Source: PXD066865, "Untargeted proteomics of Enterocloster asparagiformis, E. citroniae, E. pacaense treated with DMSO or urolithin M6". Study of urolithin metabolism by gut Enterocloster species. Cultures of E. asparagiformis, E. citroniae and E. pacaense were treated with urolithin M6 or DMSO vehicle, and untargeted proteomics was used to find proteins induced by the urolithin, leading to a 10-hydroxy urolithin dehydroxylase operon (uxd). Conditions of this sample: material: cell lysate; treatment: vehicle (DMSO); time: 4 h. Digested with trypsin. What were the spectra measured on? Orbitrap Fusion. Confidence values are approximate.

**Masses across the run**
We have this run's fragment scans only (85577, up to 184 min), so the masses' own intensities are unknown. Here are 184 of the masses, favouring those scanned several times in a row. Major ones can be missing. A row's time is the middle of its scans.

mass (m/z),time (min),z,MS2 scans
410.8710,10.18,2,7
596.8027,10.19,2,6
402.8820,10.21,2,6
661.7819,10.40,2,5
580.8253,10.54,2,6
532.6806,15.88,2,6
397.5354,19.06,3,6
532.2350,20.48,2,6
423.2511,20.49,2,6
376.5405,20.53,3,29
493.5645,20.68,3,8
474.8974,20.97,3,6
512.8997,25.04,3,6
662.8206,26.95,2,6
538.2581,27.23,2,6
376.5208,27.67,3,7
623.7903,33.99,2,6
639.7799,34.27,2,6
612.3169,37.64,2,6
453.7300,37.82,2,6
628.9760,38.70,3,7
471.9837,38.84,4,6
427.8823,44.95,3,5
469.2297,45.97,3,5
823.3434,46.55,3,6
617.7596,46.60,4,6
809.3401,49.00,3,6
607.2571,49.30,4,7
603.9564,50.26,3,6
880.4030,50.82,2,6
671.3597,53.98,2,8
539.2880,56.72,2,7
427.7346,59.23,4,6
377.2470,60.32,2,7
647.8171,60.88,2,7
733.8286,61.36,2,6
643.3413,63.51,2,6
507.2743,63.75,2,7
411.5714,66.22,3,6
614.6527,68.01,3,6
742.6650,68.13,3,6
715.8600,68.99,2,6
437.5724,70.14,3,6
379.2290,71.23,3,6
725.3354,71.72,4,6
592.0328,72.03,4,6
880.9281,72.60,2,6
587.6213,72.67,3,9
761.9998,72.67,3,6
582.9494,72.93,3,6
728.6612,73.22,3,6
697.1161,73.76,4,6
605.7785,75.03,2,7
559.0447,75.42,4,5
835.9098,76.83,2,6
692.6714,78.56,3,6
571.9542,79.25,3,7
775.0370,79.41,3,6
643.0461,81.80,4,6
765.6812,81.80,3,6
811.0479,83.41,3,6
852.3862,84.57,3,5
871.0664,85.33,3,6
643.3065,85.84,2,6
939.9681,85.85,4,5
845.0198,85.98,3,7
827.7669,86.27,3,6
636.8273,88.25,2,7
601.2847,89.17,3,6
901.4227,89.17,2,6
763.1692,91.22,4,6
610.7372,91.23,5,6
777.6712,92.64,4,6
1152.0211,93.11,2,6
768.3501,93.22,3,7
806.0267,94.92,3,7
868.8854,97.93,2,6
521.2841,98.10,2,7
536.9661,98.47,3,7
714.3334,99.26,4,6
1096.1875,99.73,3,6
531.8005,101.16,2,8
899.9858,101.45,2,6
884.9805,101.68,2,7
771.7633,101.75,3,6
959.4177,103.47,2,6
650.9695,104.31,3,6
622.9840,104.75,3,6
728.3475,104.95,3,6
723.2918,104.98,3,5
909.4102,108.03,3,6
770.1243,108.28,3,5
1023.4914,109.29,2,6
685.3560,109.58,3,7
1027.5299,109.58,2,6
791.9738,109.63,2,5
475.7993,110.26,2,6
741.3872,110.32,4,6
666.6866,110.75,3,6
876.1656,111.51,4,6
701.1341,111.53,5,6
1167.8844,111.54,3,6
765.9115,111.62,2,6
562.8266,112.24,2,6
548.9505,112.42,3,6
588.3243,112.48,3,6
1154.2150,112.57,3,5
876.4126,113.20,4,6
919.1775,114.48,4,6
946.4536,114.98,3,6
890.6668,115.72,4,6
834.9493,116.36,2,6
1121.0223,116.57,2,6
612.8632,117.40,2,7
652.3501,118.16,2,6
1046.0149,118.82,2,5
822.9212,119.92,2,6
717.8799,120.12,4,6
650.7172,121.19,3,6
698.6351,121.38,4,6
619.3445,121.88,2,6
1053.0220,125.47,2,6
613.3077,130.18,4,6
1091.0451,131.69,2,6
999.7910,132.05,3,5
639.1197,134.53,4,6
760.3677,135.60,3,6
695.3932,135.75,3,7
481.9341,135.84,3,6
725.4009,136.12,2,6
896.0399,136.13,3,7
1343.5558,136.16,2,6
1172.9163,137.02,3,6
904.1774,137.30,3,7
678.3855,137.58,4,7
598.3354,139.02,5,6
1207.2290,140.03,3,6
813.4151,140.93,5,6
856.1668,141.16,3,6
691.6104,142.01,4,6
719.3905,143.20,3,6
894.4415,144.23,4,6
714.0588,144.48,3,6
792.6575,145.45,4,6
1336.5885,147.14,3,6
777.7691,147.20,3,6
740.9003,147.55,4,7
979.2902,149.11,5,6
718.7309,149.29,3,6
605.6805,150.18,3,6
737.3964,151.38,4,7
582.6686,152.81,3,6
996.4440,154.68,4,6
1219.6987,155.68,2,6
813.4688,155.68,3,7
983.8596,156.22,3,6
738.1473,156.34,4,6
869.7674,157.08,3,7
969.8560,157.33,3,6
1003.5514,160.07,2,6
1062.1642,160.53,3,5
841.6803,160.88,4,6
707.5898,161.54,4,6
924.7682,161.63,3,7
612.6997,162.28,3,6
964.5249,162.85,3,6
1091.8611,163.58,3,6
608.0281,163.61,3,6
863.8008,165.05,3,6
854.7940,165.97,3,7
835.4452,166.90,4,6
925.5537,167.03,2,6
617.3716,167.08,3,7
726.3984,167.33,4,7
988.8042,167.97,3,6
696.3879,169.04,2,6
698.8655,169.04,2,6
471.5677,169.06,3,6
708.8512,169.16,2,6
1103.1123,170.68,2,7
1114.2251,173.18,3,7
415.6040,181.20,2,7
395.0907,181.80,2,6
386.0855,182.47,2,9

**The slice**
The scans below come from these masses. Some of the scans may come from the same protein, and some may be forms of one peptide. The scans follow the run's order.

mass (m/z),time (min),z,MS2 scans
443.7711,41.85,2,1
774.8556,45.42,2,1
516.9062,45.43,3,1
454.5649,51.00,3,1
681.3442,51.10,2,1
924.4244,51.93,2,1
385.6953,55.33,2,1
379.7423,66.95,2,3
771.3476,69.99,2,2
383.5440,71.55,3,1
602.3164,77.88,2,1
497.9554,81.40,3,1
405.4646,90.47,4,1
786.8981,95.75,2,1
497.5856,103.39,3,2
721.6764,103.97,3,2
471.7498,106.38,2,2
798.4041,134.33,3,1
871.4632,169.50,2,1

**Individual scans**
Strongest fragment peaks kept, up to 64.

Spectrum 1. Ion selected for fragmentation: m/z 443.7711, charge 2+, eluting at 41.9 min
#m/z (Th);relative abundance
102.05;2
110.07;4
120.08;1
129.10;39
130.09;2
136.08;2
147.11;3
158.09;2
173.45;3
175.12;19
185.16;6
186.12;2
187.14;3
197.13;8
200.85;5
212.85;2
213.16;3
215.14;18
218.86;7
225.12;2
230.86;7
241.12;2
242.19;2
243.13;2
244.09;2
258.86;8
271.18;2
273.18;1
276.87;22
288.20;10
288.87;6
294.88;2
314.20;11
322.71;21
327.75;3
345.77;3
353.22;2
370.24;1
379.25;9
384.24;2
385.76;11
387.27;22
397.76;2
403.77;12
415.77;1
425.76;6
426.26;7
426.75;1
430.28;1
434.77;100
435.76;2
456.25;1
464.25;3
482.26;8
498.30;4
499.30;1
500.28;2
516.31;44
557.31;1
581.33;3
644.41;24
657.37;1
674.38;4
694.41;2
Labelled peaks: precursor-H2O++ (434.77), y4 (516.31), y5 (644.41), y3 (387.27), y5++ (322.71), y1 (175.12), a2 (215.14), y5-NH3++ (314.20), y2 (288.20), y6++ (379.25), b4-H2O (482.26), internal VI-CO (185.16), y4-H2O (498.30), b5-H2O (581.33), internal VI (213.16), y1-NH3 (158.09), b2-H2O (225.12), a1 (102.05), internal LK (242.19), y2-NH3 (271.18), b2 (243.13), b4 (500.28), b3-H2O (353.22), b6-H2O (694.41), y3-NH3 (370.24)
Leading candidate: ELKEVIR
Confidence: strong, 95%
Source protein: Alpha,alpha-phosphotrehalase (treC, A0ABV1D0W0, Enterocloster hominis)

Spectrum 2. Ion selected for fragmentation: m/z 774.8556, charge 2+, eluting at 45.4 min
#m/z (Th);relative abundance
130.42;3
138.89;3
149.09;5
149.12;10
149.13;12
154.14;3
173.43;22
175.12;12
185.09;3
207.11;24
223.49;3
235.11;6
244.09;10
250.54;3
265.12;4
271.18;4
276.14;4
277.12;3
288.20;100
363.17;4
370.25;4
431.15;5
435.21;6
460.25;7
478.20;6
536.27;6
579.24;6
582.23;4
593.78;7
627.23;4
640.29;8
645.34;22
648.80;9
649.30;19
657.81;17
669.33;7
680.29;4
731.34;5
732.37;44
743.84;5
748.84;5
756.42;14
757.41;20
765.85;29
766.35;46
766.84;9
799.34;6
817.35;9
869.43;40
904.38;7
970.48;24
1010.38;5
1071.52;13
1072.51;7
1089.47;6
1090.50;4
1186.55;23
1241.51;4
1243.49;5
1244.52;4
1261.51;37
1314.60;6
Labelled peaks: y2 (288.20), precursor-NH3++ (766.35), y7 (732.37), y8 (869.43), b12 (1261.51), precursor-H2O++ (765.85), a2 (207.11), y9 (970.48), y11 (1186.55), y6 (645.34), y12-NH3++ (649.30), y12++ (657.81), y10 (1071.52), y1 (175.12), internal QD (244.09), y12-H2O++ (648.80), b7 (817.35), b8 (904.38), y4 (460.25), y11++ (593.78), b4 (478.20), b2 (235.11), b7-H2O (799.34), b5 (579.24), b10 (1089.47), y12 (1314.60), y8++ (435.21), y10++ (536.27), y13++ (731.34), b12-H2O (1243.49), b3 (363.17), y2-NH3 (271.18), b6 (680.29), internal FQ (276.14)
Leading candidate: SFQDTTHSGQGDLR
Confidence: very strong, 99%
Source protein: Alpha,alpha-phosphotrehalase (treC, A0ABV1D0W0, Enterocloster hominis)

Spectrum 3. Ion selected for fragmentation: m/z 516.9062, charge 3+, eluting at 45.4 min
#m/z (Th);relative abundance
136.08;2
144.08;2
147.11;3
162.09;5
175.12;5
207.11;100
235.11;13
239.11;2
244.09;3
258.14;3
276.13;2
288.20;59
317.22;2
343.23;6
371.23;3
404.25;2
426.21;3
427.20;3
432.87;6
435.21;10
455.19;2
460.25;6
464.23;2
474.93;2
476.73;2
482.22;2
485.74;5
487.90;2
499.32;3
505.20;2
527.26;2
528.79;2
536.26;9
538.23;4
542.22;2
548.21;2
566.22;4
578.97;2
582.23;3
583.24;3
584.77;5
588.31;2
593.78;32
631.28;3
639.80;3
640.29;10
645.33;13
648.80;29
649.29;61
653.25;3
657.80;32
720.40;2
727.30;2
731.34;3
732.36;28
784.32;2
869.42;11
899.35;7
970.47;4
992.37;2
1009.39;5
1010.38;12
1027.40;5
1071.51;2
The same neutral mass as scan 2, in a different charge state and at about the same time. Recurring here: scan 2's y8, y8++, y9, y10, y10++, y11++, y12++ and y13++.
Labelled peaks: a2 (207.11), y12-NH3++ (649.29), y2 (288.20), y11++ (593.78), y12++ (657.80), y12-H2O++ (648.80), y7 (732.36), y6 (645.33), b2 (235.11), y8 (869.42), y8++ (435.21), y10++ (536.26), y4 (460.25), y9++ (485.74), y11-H2O++ (584.77), y1 (175.12), y9 (970.47), internal QD (244.09), y13++ (731.34), y8-H2O++ (426.21), internal TTHS (427.20), y10 (1071.51), internal FQ (276.13), y5 (588.31), y10-H2O++ (527.26), internal TH (239.11), internal DTTH (455.19), y9-H2O++ (476.73), y13+++ (487.90)
Leading candidate: SFQDTTHSGQGDLR
Confidence: very strong, 99%
Source protein: Alpha,alpha-phosphotrehalase (treC, A0ABV1D0W0, Enterocloster hominis)

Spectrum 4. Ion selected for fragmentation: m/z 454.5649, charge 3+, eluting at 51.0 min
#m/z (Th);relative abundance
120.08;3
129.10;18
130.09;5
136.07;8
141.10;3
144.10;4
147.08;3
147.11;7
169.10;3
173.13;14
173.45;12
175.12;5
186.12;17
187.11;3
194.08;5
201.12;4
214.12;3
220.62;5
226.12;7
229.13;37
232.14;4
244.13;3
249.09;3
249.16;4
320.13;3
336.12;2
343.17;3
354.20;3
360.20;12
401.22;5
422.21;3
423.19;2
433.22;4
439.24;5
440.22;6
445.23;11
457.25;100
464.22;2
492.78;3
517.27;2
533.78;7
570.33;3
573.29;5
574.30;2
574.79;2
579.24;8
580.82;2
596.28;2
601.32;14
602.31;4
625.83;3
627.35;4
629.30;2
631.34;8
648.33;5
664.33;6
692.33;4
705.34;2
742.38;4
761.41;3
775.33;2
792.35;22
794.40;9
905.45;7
Labelled peaks: y4 (457.25), y4++ (229.13), b7 (792.35), a2 (186.12), y3 (360.20), imm. Y (136.07), internal PQ (226.12), b8 (905.45), y4-NH3 (440.22), y4-NH3++ (220.62), y1 (175.12), y6 (627.35), y2 (232.14), y7 (742.38), b2 (214.12), y5 (570.33), y3-NH3 (343.17), internal DK (244.13), y10++ (574.79), internal YDG (336.12), b7-NH3 (775.33), internal KYDG (464.22), y9++ (517.27)
Leading candidate: NVDKYDGIPQGR
Confidence: strong, 90%
Not ruled out: DVNKYDGLPQGR - very weak, 5%
Different peptides fit this precursor.
Source protein: Flavin reductase (DIM6/NTAB) family NADH-FMN oxidoreductase RutF/rubredoxin (ABID13_001651, A0ABV2FVW6, Enterocloster citroniae)

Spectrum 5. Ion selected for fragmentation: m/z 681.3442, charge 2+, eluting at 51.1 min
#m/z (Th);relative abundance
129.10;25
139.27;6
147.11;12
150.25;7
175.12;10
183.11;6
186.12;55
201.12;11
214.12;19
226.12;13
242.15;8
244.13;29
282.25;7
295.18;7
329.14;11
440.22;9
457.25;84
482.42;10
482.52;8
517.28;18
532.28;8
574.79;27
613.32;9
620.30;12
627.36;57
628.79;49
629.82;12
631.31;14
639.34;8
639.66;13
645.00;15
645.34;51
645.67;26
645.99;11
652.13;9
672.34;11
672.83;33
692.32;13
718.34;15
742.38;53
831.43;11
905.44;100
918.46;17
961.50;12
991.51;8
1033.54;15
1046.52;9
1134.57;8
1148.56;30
Same neutral mass as scan 4, at another charge and at about the same time. Shared peaks include that scan's b2, b8, y1, y4, y6, y7, y9++ and y10++.
Labelled peaks: b8 (905.44), y4 (457.25), y6 (627.36), a2 (186.12), y7 (742.38), precursor-NH3++ (672.83), y10 (1148.56), internal DK (244.13), y10++ (574.79), b2 (214.12), y9++ (517.28), y9 (1033.54), internal PQ (226.12), b5 (620.30), b3 (329.14), precursor-H2O++ (672.34), y1 (175.12)
Leading candidate: NVDKYDGIPQGR
Confidence: very strong, 99%
Source protein: Flavin reductase (DIM6/NTAB) family NADH-FMN oxidoreductase RutF/rubredoxin (ABID13_001651, A0ABV2FVW6, Enterocloster citroniae)
Likely interfering peptide: TTIQSLSGGNQQK, charge 2, m/z 681.35; its peaks: y1 (147.11), y7 (718.34), y8 (831.43), y9 (918.46), y10 (1046.52)

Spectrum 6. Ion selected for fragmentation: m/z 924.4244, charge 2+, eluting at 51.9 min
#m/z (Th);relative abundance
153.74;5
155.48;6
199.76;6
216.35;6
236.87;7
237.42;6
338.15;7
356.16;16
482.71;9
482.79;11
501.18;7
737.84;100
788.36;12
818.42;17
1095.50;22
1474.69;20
Labelled peaks: y13++ (737.84), y9 (1095.50), y13 (1474.69), b4-H2O (356.16), y14++ (788.36)
Leading candidate: NGTTPPNAPSYQENTEK
Confidence: weak, 60%
Not ruled out: other - weak, 40%
Source protein: Flavin reductase (DIM6/NTAB) family NADH-FMN oxidoreductase RutF/rubredoxin (ABID13_001651, A0ABV2FVW6, Enterocloster citroniae), if the peptide is right

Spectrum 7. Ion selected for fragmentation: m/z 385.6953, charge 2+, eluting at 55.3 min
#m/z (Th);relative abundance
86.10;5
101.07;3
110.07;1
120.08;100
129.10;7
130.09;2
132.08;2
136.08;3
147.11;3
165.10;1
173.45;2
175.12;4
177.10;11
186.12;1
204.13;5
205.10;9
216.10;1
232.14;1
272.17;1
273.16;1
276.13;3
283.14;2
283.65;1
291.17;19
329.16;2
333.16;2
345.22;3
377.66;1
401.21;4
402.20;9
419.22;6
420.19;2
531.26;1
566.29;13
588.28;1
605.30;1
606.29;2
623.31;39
Labelled peaks: imm. F (120.08), y6 (623.31), y3 (291.17), y5 (566.29), a2 (177.10), b2 (205.10), y4-NH3 (402.20), y1-H2O (129.10), y4 (419.22), y2 (204.13), y4-H2O (401.21), y1 (147.11), internal FQ (276.13), imm. Q (101.07), y1-NH3 (130.09), internal GFQ (333.16), y6-NH3 (606.29), internal GFQS (420.19), y6-H2O (605.30), y2-H2O (186.12), y5++ (283.65), y3-H2O (273.16), internal QS (216.10)
Leading candidate: FGFQSGK
Confidence: very strong, 99%
Source protein: Flavin reductase (DIM6/NTAB) family NADH-FMN oxidoreductase RutF/rubredoxin (ABID13_001651, A0ABV2FVW6, Enterocloster citroniae)

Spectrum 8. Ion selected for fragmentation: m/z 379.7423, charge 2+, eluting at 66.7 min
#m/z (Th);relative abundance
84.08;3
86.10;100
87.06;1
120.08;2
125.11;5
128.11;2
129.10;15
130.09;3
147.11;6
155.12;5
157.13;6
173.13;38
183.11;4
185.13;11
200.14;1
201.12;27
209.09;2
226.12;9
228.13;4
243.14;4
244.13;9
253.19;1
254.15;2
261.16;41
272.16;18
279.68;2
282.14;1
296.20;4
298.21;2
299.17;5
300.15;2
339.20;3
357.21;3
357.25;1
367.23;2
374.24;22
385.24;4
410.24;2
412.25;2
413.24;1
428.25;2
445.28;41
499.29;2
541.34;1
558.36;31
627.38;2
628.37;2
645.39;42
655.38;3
Labelled peaks: imm. L/I (86.10), y6 (645.39), y4 (445.28), y2 (261.16), a2 (173.13), y5 (558.36), b2 (201.12), y3 (374.24), internal SIA (272.16), y1-H2O (129.10), internal IA (185.13), y2-NH3 (244.13), y1 (147.11), internal IA-CO (157.13), internal ALN (299.17), b3-H2O (296.20), b4 (385.24), b2-H2O (183.11), internal LN (228.13), y2-H2O (243.14), imm. K-NH3 (84.08), y3-NH3 (357.21), y1-NH3 (130.09), internal IAL (298.21), y6-H2O (627.38), internal SIA-H2O (254.15), y6-NH3 (628.37), internal IALN (412.25), y5++ (279.68), b4-H2O (367.23), y4-NH3 (428.25), y5-NH3 (541.34), a4 (357.25), internal LN-CO (200.14), imm. N (87.06)
Leading candidate: LSIALNK
Confidence: very strong, 99%
Source protein: Flavin reductase (DIM6/NTAB) family NADH-FMN oxidoreductase RutF/rubredoxin (ABID13_001651, A0ABV2FVW6, Enterocloster citroniae)

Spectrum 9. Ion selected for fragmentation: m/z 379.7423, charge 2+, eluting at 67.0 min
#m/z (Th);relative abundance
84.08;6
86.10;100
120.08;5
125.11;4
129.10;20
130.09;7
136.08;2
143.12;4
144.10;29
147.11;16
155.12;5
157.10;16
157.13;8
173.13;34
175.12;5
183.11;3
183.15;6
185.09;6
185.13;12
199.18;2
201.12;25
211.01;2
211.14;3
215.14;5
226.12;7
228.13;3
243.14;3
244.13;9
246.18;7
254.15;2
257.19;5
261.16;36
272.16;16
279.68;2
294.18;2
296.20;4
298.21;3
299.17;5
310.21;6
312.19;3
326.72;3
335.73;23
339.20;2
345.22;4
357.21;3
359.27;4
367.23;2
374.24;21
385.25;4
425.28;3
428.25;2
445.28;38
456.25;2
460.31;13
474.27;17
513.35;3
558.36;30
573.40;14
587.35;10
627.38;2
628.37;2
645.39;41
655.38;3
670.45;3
Same precursor as scan 8 and at about the same time. The peaks in common include scan 8's b4, y1, y2, y3, y4, y5, y5++ and y6.
Labelled peaks: imm. L/I (86.10), y6 (645.39), y4 (445.28), y2 (261.16), a2 (173.13), y5 (558.36), b2 (201.12), y3 (374.24), y1-H2O (129.10), internal SIA (272.16), y1 (147.11), internal IA (185.13), y2-NH3 (244.13), internal IA-CO (157.13), y1-NH3 (130.09), imm. K-NH3 (84.08), internal ALN (299.17), b3-H2O (296.20), b4 (385.25), y2-H2O (243.14), b2-H2O (183.11), internal LN (228.13), internal IAL (298.21), y3-NH3 (357.21), y6-H2O (627.38), internal SIA-H2O (254.15), y5++ (279.68), y4-NH3 (428.25), y6-NH3 (628.37), b4-H2O (367.23)
Leading candidate: LSIALNK
Confidence: very strong, 99%
Source protein: Flavin reductase (DIM6/NTAB) family NADH-FMN oxidoreductase RutF/rubredoxin (ABID13_001651, A0ABV2FVW6, Enterocloster citroniae)
Likely interfering peptide: SPLTLVK, charge 2, m/z 379.24; its peaks: b2 (185.09), y2 (246.18), y3 (359.27), y4 (460.31), y5 (573.40), y6 (670.45)

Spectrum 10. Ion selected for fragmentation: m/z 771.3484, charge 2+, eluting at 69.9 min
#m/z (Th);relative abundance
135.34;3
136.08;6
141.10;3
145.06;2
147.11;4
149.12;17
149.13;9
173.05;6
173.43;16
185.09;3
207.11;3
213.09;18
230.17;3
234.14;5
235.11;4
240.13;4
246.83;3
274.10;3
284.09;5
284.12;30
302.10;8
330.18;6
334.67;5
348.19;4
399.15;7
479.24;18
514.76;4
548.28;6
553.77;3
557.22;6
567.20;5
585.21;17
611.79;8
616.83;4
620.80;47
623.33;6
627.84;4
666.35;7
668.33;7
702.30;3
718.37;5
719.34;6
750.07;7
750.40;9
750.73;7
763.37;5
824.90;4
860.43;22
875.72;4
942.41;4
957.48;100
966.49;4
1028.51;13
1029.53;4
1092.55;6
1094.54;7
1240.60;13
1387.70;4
Labelled peaks: y8 (957.48), y11++ (620.80), internal GEP (284.12), y7 (860.43), internal PD (213.09), y8++ (479.24), b6 (585.21), y9 (1028.51), y11 (1240.60), y11-H2O++ (611.79), b3 (302.10), b4 (399.15), a6 (557.22), y4 (548.28), b2 (173.05), y2 (234.14), b3-H2O (284.09), y6 (763.37), b6-H2O (567.20), y9++ (514.76), y1 (147.11), a3 (274.10), internal PD-CO (185.09), a2 (145.06)
Leading candidate: DGEPDAPPTNWQSK
Confidence: very strong, 99%
Source protein: Alpha,alpha-phosphotrehalase (treC, A0ABV1D0W0, Enterocloster hominis)

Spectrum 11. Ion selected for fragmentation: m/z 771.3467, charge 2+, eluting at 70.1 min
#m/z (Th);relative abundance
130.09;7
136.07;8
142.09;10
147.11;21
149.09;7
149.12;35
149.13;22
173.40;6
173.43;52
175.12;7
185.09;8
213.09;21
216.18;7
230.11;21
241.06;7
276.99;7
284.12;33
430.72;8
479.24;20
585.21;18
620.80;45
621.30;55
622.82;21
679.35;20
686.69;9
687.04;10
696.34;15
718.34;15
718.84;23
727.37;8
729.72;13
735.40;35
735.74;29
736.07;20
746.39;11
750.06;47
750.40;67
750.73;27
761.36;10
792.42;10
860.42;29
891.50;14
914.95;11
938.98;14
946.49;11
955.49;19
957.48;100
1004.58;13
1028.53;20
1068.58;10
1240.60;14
The same precursor as scan 10 and at about the same time. Recurring here: scan 10's b6, y1, y7, y8, y8++, y9, y11 and y11++.
Labelled peaks: y8 (957.48), y11++ 13C (621.30), y11++ (620.80), internal GEP (284.12), y7 (860.42), y1 (147.11), y9 (1028.53), y8++ (479.24), b6 (585.21), y11 (1240.60), y7++ (430.72), y1-NH3 (130.09)
Leading candidate: DGEPDAPPTNWQSK
Confidence: strong, 90%
Source protein: Alpha,alpha-phosphotrehalase (treC, A0ABV1D0W0, Enterocloster hominis)

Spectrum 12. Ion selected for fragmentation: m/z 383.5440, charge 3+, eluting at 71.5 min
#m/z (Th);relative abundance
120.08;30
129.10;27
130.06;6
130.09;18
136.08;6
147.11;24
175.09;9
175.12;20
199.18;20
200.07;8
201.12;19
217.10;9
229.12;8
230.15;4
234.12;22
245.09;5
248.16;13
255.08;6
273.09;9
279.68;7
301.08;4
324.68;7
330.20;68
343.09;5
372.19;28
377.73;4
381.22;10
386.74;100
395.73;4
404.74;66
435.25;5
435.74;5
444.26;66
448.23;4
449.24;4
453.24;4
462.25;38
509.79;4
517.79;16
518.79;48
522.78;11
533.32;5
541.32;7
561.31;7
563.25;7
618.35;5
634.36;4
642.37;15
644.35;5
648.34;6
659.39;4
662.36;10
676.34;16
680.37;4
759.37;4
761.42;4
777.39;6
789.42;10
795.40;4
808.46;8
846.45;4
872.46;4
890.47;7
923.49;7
Labelled peaks: y6++ (386.74), y5++ (330.20), y7++ (444.26), imm. F (120.08), a2 (234.12), y1 (175.12), internal DI-CO (201.12), y8++ (517.79), y5-NH3 (642.37), internal DI (229.12), y4++ (279.68), y4-NH3 (541.32), b2-NH3 (245.09), y7-NH3++ (435.74), y7-H2O++ (435.25), y5 (659.39), y6-H2O++ (377.73)
Leading candidate: NFDITNIRR
Confidence: very strong, 99%
Source protein: YdbS-like PH domain-containing protein (CLOSTASPAR_03123, C0D1I5, [Clostridium] asparagiforme)

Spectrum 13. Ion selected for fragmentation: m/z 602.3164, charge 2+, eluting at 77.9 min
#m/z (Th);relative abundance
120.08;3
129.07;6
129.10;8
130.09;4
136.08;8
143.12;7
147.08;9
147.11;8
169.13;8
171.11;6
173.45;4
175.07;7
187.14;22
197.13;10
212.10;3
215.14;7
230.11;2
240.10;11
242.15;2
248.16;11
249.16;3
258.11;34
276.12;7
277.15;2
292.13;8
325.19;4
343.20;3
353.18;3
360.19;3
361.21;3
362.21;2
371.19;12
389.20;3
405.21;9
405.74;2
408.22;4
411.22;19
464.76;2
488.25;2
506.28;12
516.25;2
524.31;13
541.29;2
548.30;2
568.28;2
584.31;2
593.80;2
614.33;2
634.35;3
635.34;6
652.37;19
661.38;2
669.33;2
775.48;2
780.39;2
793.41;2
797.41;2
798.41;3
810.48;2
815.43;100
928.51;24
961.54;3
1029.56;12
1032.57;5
Labelled peaks: y6 (815.43), b3-H2O (258.11), y7 (928.51), internal TI-CO (187.14), y3 (411.22), y5 (652.37), y4 (524.31), y8 (1029.56), b4-H2O (371.19), y8-H2O++ (506.28), y2 (248.16), internal TI-H2O (197.13), a2 (147.08), internal IYQ (405.21), y1-H2O (129.10), y1 (147.11), imm. Y (136.08), internal YQ (292.13), b2 (175.07), b3 (276.12), internal TI (215.14), y5-NH3 (635.34), y6++ (408.22), y1-NH3 (130.09), b4 (389.20), a4 (361.21), y5-H2O (634.35), internal IY-CO (249.16), y6-NH3 (798.41), y7++ (464.76), internal YQIY (568.28), y6-H2O (797.41), b7 (793.41), precursor-NH3++ (593.80), internal IY (277.15), internal QI (242.15)
Leading candidate: SSTIYQIYTK
Confidence: very strong, 99%
Source protein: Alpha,alpha-phosphotrehalase (treC, A0ABV1D0W0, Enterocloster hominis)

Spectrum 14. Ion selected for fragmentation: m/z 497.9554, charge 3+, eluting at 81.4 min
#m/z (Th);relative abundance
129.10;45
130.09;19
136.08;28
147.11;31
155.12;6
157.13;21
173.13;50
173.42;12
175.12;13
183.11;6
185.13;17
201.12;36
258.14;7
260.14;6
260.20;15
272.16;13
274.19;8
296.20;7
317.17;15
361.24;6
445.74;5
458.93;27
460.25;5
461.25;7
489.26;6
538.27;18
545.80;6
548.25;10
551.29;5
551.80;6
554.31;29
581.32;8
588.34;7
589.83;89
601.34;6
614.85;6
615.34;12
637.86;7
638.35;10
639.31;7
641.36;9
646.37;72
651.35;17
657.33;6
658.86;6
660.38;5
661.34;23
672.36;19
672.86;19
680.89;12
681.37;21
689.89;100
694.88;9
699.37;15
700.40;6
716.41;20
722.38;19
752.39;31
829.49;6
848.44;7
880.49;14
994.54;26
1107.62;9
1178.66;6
Against scan 8, this peptide measures about 733.37 Da heavier. Shared peaks include scan 8's b2 and y1. Shifted by that mass, divided by the ion's charge: scan 8's y2 to 994.54 (y8 here), y3 to 1107.62 (y9 here), y4 to 1178.66 (y10 here), y5++ to 646.37 (y11++ here).
Labelled peaks: y12++ (689.89), y10++ (589.83), y11++ (646.37), a2 (173.13), y1-H2O (129.10), b2 (201.12), y6 (752.39), y1 (147.11), y9++ (554.31), imm. Y (136.08), y8 (994.54), internal IA-CO (157.13), y12-NH3++ (681.37), y1-NH3 (130.09), internal IA (185.13), y2 (260.20), y7 (880.49), internal SIA (272.16), y12-H2O++ (680.89), y5 (638.35), y9 (1107.62), y10-NH3++ (581.32), y11-NH3++ (637.86), b3-H2O (296.20), y3 (361.24), y9-NH3++ (545.80), y8-NH3++ (489.26), y10 (1178.66), b2-H2O (183.11)
Leading candidate: LSIALNKNNYTLK
Confidence: very strong, 99%
Source protein: Flavin reductase (DIM6/NTAB) family NADH-FMN oxidoreductase RutF/rubredoxin (ABID13_001651, A0ABV2FVW6, Enterocloster citroniae)

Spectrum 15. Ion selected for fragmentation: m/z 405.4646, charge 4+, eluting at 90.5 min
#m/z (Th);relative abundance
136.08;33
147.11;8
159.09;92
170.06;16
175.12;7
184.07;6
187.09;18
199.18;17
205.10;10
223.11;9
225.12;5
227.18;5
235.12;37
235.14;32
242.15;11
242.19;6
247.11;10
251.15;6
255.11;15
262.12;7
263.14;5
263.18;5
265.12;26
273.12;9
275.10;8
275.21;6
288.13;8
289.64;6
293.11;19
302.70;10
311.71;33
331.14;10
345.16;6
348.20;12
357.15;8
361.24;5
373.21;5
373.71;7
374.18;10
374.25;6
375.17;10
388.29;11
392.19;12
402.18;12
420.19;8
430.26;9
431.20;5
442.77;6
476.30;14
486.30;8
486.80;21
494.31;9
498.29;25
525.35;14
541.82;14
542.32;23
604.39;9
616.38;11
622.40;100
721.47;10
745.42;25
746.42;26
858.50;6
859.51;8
Labelled peaks: y5 (622.40), imm. W (159.09), internal PH (235.12), y5++ (311.71), imm. Y (136.08), internal YV-CO (235.14), internal EY-CO (265.12), y8-H2O++ (498.29), internal EY (293.11), b2-H2O (187.09), internal PHLK (476.30), y4 (525.35), a5 (392.19), internal PHL (348.20), b5-H2O (402.18), y3 (388.29), y6 (721.47), b2 (205.10), b4-H2O (331.14), internal GGSA (273.12), b5 (420.19), internal EY-H2O (275.10), y1 (147.11), b3 (262.12), internal HL (251.15), internal LK (242.19), internal SAW (345.16), y7++ (442.77), y2 (275.21), y4++ (263.18), internal YV (263.14), y6++ (361.24)
Leading candidate: FGGSAWEYVPHLKK
Confidence: very strong, 99%
Source protein: Alpha,alpha-phosphotrehalase (treC, A0ABV1D0W0, Enterocloster hominis)

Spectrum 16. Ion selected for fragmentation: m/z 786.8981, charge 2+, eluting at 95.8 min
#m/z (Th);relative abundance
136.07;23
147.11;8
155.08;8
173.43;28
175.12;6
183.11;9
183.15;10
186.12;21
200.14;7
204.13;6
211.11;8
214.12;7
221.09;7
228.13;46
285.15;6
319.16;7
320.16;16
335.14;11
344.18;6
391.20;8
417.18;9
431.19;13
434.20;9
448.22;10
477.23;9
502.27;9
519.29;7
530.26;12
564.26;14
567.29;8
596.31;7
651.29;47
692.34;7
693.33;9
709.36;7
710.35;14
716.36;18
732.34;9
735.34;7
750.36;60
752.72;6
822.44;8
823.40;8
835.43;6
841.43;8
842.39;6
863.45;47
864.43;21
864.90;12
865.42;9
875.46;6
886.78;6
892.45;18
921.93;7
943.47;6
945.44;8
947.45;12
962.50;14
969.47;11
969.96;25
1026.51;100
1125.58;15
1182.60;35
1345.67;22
Labelled peaks: y10 (1026.51), y8 (750.36), y9 (863.45), y7 (651.29), b2 (228.13), y12 (1182.60), imm. Y (136.07), y13 (1345.67), y2-H2O (186.12), internal YGV (320.16), y11 (1125.58), b6 (710.35), y6 (564.26), b4-NH3 (431.19), b5-NH3 (530.26), internal NYG (335.14), b4 (448.22), internal NYGV (434.20), y8-H2O (732.34), b6-NH3 (693.33), y5 (477.23), y1 (147.11), b2-NH3 (211.11), b3 (391.20), a2 (200.14), internal YG (221.09), y3 (319.16), b6-H2O (692.34), y2 (204.13)
Leading candidate: LNYGVYIVSSSADGK
Confidence: very strong, 99%
Source protein: Flavin reductase (DIM6/NTAB) family NADH-FMN oxidoreductase RutF/rubredoxin (ABID13_001651, A0ABV2FVW6, Enterocloster citroniae)

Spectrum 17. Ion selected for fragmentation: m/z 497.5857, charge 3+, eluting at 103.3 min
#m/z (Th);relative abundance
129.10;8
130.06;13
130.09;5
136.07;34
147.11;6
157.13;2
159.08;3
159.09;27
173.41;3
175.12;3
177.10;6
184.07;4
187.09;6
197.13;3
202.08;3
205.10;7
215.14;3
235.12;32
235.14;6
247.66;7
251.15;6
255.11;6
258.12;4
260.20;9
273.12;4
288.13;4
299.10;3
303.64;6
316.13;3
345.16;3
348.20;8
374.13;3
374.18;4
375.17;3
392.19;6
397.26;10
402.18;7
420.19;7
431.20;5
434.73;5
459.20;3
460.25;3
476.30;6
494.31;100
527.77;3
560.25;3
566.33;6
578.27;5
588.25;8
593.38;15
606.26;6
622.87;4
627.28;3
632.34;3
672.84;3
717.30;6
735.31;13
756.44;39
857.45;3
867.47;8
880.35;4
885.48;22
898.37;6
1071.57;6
Compared with scan 15, this peptide measures about 128.09 Da lighter. The peaks in common include that scan's b2, b5 and y1. Shifted by that mass, divided by the ion's charge: scan 15's y3 to 260.20 (y2 here), y4 to 397.26 (y3 here), y5 to 494.31 (y4 here), y5++ to 247.66 (y4++ here), y6 to 593.38 (y5 here).
Labelled peaks: y4 (494.31), y6 (756.44), imm. Y (136.07), internal PH (235.12), imm. W (159.09), y7 (885.48), y5 (593.38), b7 (735.31), y3 (397.26), y2 (260.20), y1-H2O (129.10), y7-H2O (867.47), internal PHL (348.20), b2 (205.10), y4++ (247.66), b5-H2O (402.18), b5 (420.19), b6 (606.26), y1 (147.11), b7-H2O (717.30), a2 (177.10), a5 (392.19), b2-H2O (187.09), b8 (898.37), internal HL (251.15), y4-H2O (476.30), y8 (1071.57), y1-NH3 (130.09), y7-NH3++ (434.73), internal GGSA (273.12), internal GGS-H2O (184.07), b8-H2O (880.35), internal AW (258.12), internal WE-CO (288.13), internal GGS (202.08), y8-NH3++ (527.77), internal WE (316.13), internal SA (159.08), internal SAW (345.16), internal VP (197.13)
Leading candidate: FGGSAWEYVPHLK
Confidence: very strong, 99%
Source protein: Alpha,alpha-phosphotrehalase (treC, A0ABV1D0W0, Enterocloster hominis)

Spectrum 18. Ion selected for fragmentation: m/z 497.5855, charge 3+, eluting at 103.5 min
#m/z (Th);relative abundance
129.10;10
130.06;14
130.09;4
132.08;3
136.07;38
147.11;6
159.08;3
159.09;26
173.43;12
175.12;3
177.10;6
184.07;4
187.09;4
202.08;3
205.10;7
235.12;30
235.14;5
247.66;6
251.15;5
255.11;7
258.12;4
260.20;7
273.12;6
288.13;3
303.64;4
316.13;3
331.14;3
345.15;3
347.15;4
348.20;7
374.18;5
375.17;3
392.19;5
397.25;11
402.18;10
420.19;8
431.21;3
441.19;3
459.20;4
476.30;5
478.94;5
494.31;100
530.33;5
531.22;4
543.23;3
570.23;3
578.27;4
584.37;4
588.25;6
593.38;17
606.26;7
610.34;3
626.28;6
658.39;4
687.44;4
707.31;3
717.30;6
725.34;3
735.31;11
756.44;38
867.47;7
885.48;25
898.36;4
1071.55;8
The same precursor as scan 17 and at about the same time. Shared peaks include that scan's y2, y3, y4, y4++, y5, y6, y7 and y8.
Labelled peaks: y4 (494.31), y6 (756.44), imm. Y (136.07), internal PH (235.12), imm. W (159.09), y7 (885.48), y5 (593.38), b7 (735.31), y3 (397.25), y1-H2O (129.10), b5-H2O (402.18), y8 (1071.55), b5 (420.19), b2 (205.10), b6 (606.26), y2 (260.20), y7-H2O (867.47), internal PHL (348.20), y4++ (247.66), y1 (147.11), internal GGSA (273.12), a2 (177.10), b6-H2O (588.25), b7-H2O (717.30), internal HL (251.15), a5 (392.19), y4-H2O (476.30), y1-NH3 (130.09), b2-H2O (187.09), a6 (578.27), internal AW (258.12), internal GGS-H2O (184.07), internal WE-CO (288.13), internal WE (316.13), internal GGS (202.08), b4-H2O (331.14), internal SA (159.08), internal SAW (345.15), a7 (707.31)
Leading candidate: FGGSAWEYVPHLK
Confidence: very strong, 99%
Source protein: Alpha,alpha-phosphotrehalase (treC, A0ABV1D0W0, Enterocloster hominis)

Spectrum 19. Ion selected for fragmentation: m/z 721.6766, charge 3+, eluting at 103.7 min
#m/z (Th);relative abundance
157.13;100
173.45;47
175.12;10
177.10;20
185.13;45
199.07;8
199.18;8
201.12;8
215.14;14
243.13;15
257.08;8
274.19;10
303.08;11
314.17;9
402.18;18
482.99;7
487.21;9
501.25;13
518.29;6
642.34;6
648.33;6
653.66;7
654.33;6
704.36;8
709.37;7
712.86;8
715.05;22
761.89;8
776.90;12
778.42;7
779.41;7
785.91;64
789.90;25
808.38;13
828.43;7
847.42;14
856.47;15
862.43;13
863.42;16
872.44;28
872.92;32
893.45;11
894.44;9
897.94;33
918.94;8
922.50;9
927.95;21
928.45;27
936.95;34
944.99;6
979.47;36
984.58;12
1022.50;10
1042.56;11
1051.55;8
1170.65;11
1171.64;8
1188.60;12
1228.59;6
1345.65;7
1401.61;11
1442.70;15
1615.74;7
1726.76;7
Labelled peaks: y16++ (979.47), y15++ (897.94), y13++ (789.90), a2 (177.10), y14++ (847.42), y9 (1188.60), y1 (175.12), y7 (922.50), y11++ (712.86), y8 (1051.55), y11-NH3++ (704.36), y4 (518.29)
Leading candidate: GFYTDGPHVHEYLQELTR at M+1
Confidence: strong, 90%
Source protein: Alpha,alpha-phosphotrehalase (treC, A0ABV1D0W0, Enterocloster hominis)

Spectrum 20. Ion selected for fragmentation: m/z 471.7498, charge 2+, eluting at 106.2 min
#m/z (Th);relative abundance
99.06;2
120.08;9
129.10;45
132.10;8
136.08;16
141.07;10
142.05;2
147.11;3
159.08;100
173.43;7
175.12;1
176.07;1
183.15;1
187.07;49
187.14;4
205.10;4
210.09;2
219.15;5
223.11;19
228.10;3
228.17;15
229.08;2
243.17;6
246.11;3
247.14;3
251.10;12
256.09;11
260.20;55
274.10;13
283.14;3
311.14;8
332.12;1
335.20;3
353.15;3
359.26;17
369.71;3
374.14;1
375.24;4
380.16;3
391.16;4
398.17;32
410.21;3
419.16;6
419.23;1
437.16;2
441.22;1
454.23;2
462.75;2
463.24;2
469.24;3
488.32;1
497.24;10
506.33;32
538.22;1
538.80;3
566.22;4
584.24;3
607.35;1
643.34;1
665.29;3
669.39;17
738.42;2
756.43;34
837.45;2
Labelled peaks: a2 (159.08), y2 (260.20), b2 (187.07), y6 (756.43), internal SYF (398.17), y4 (506.33), internal SY-CO (223.11), y5 (669.39), y3 (359.26), imm. Y (136.08), internal VK (228.17), b3 (274.10), internal SY (251.10), b3-H2O (256.09), internal SYFV (497.24), imm. F (120.08), y1 (132.10), internal YF (311.14), b4-H2O (419.16), y2-NH3 (243.17), internal FV-CO (219.15), internal FVK (375.24), b5-H2O (566.22), internal YF-CO (283.14), internal YFV (410.21), a3 (246.11), internal SYF-H2O (380.16), internal FV (247.14), b5 (584.24), y6-H2O++ (369.71), b6-H2O (665.29), y5++ (335.20), precursor-H2O++ (462.75), y6-H2O (738.42), b4 (437.16), y4-H2O (488.32)
Leading candidate: DASYFVKL
Confidence: very strong, 99%
Source protein: Flavin reductase (DIM6/NTAB) family NADH-FMN oxidoreductase RutF/rubredoxin (ABID13_001651, A0ABV2FVW6, Enterocloster citroniae)

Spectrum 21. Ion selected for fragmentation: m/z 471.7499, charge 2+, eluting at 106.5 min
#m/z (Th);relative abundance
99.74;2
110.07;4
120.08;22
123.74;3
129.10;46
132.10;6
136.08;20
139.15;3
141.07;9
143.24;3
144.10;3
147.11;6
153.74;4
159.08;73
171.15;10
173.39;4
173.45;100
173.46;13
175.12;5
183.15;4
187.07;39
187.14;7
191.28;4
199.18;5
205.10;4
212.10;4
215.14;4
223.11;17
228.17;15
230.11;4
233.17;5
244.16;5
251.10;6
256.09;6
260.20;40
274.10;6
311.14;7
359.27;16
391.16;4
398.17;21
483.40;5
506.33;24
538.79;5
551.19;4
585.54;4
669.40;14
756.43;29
The same precursor as scan 20 and at about the same time. Recurring here: that scan's b2, b3, y1, y2, y3, y4, y5 and y6.
Labelled peaks: a2 (159.08), y2 (260.20), b2 (187.07), y6 (756.43), y4 (506.33), imm. F (120.08), internal SYF (398.17), imm. Y (136.08), internal SY-CO (223.11), y3 (359.27), internal VK (228.17), y5 (669.40), internal YF (311.14), b3-H2O (256.09), internal SY (251.10), b3 (274.10), y1 (132.10)
Leading candidate: DASYFVKL
Confidence: very strong, 99%
Source protein: Flavin reductase (DIM6/NTAB) family NADH-FMN oxidoreductase RutF/rubredoxin (ABID13_001651, A0ABV2FVW6, Enterocloster citroniae)

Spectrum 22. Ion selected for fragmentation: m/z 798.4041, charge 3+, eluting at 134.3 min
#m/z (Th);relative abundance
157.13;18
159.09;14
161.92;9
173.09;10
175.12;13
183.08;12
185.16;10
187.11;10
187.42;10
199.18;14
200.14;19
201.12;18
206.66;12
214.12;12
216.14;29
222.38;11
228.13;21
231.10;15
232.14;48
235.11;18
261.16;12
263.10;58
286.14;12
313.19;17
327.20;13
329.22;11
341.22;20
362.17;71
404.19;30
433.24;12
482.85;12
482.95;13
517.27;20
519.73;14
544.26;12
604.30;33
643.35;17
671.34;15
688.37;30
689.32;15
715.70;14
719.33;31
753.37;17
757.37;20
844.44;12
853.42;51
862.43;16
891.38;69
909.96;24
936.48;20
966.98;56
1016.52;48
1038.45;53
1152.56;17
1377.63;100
Labelled peaks: y13 (1377.63), b3 (362.17), y9 (891.38), b2 (263.10), y18++ (966.98), y10 (1038.45), y16++ (853.42), y19++ (1016.52), y2 (232.14), y6 (604.30), y7 (719.33), b6 (688.37), y4 (404.19), internal SK (216.14), y17++ (909.96), internal NL (228.13), internal NLI (341.22), y5 (517.27), internal NL-CO (200.14), a2 (235.11), internal IS (201.12), internal VVN (313.19), y14++ (753.37), b6-NH3 (671.34), y13++ (689.32), y10++ (519.73), y1 (175.12), internal VNL (327.20), internal VN (214.12), internal IF (261.16), internal IGD (286.14), internal ISK (329.22)
Leading candidate: FDVVNLISKPEIFGDDSIGDGR
Confidence: very strong, 99%
Source protein: Alpha,alpha-phosphotrehalase (treC, A0ABV1D0W0, Enterocloster hominis)

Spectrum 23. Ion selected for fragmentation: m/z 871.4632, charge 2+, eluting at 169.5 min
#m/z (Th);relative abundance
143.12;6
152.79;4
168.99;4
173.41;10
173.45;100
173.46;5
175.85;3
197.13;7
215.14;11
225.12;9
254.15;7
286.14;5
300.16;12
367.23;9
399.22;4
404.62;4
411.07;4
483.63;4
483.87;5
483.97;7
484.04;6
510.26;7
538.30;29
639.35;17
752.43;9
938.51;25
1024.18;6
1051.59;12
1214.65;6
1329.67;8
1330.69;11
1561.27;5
Labelled peaks: y4 (538.30), y7 (938.51), y5 (639.35), b3 (300.16), y8 (1051.59), a2 (215.14), y6 (752.43), b2-H2O (225.12), y10 (1329.67), b5-H2O (510.26), y9 (1214.65), internal GID (286.14), internal LGID (399.22)
Leading candidate: ELGIDYIWLTPFFK
Confidence: very strong, 99%
Source protein: Alpha,alpha-phosphotrehalase (treC, A0ABV1D0W0, Enterocloster hominis)

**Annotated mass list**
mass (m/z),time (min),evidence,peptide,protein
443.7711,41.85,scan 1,ELKEVIR,treC
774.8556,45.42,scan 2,SFQDTTHSGQGDLR,treC
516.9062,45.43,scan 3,SFQDTTHSGQGDLR,treC
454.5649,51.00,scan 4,NVDKYDGIPQGR,Flavin reductase (DIM6/NTAB) family NADH-FMN oxidoreductase RutF/rubredoxin (A0ABV2FVW6)
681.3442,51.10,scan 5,NVDKYDGIPQGR,Flavin reductase (DIM6/NTAB) family NADH-FMN oxidoreductase RutF/rubredoxin (A0ABV2FVW6)
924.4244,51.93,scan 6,NGTTPPNAPSYQENTEK (uncertain),"Flavin reductase (DIM6/NTAB) family NADH-FMN oxidoreductase RutF/rubredoxin (A0ABV2FVW6), if the peptide is right"
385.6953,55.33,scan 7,FGFQSGK,Flavin reductase (DIM6/NTAB) family NADH-FMN oxidoreductase RutF/rubredoxin (A0ABV2FVW6)
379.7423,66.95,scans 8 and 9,LSIALNK,Flavin reductase (DIM6/NTAB) family NADH-FMN oxidoreductase RutF/rubredoxin (A0ABV2FVW6)
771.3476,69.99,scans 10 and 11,DGEPDAPPTNWQSK,treC
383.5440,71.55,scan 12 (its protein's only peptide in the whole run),NFDITNIRR,YdbS-like PH domain-containing protein (C0D1I5) (rests on one peptide)
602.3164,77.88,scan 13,SSTIYQIYTK,treC
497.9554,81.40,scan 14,LSIALNKNNYTLK,Flavin reductase (DIM6/NTAB) family NADH-FMN oxidoreductase RutF/rubredoxin (A0ABV2FVW6)
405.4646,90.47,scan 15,FGGSAWEYVPHLKK,treC
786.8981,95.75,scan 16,LNYGVYIVSSSADGK,Flavin reductase (DIM6/NTAB) family NADH-FMN oxidoreductase RutF/rubredoxin (A0ABV2FVW6)
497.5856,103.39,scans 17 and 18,FGGSAWEYVPHLK,treC
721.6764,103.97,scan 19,GFYTDGPHVHEYLQELTR at M+1,treC
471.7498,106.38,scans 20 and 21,DASYFVKL,Flavin reductase (DIM6/NTAB) family NADH-FMN oxidoreductase RutF/rubredoxin (A0ABV2FVW6)
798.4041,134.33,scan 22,FDVVNLISKPEIFGDDSIGDGR,treC
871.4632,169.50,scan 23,ELGIDYIWLTPFFK,treC

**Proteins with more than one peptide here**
- Scans 1, 2, 3, 10, 11, 13, 15, 17, 18, 19, 22 and 23: 9 peptides of Alpha,alpha-phosphotrehalase (treC, A0ABV1D0W0, Enterocloster hominis). These scans cover residues 6-29, 40-53, 127-154, 177-183 and 195-234 of its 581 residues.
- Scans 4, 5, 7, 8, 9, 14, 16, 20 and 21: 6 peptides of Flavin reductase (DIM6/NTAB) family NADH-FMN oxidoreductase RutF/rubredoxin (ABID13_001651, A0ABV2FVW6, Enterocloster citroniae). These scans cover residues 9-23, 42-54, 79-97 and 202-209 of its 209 residues. Scan 6 may belong here too.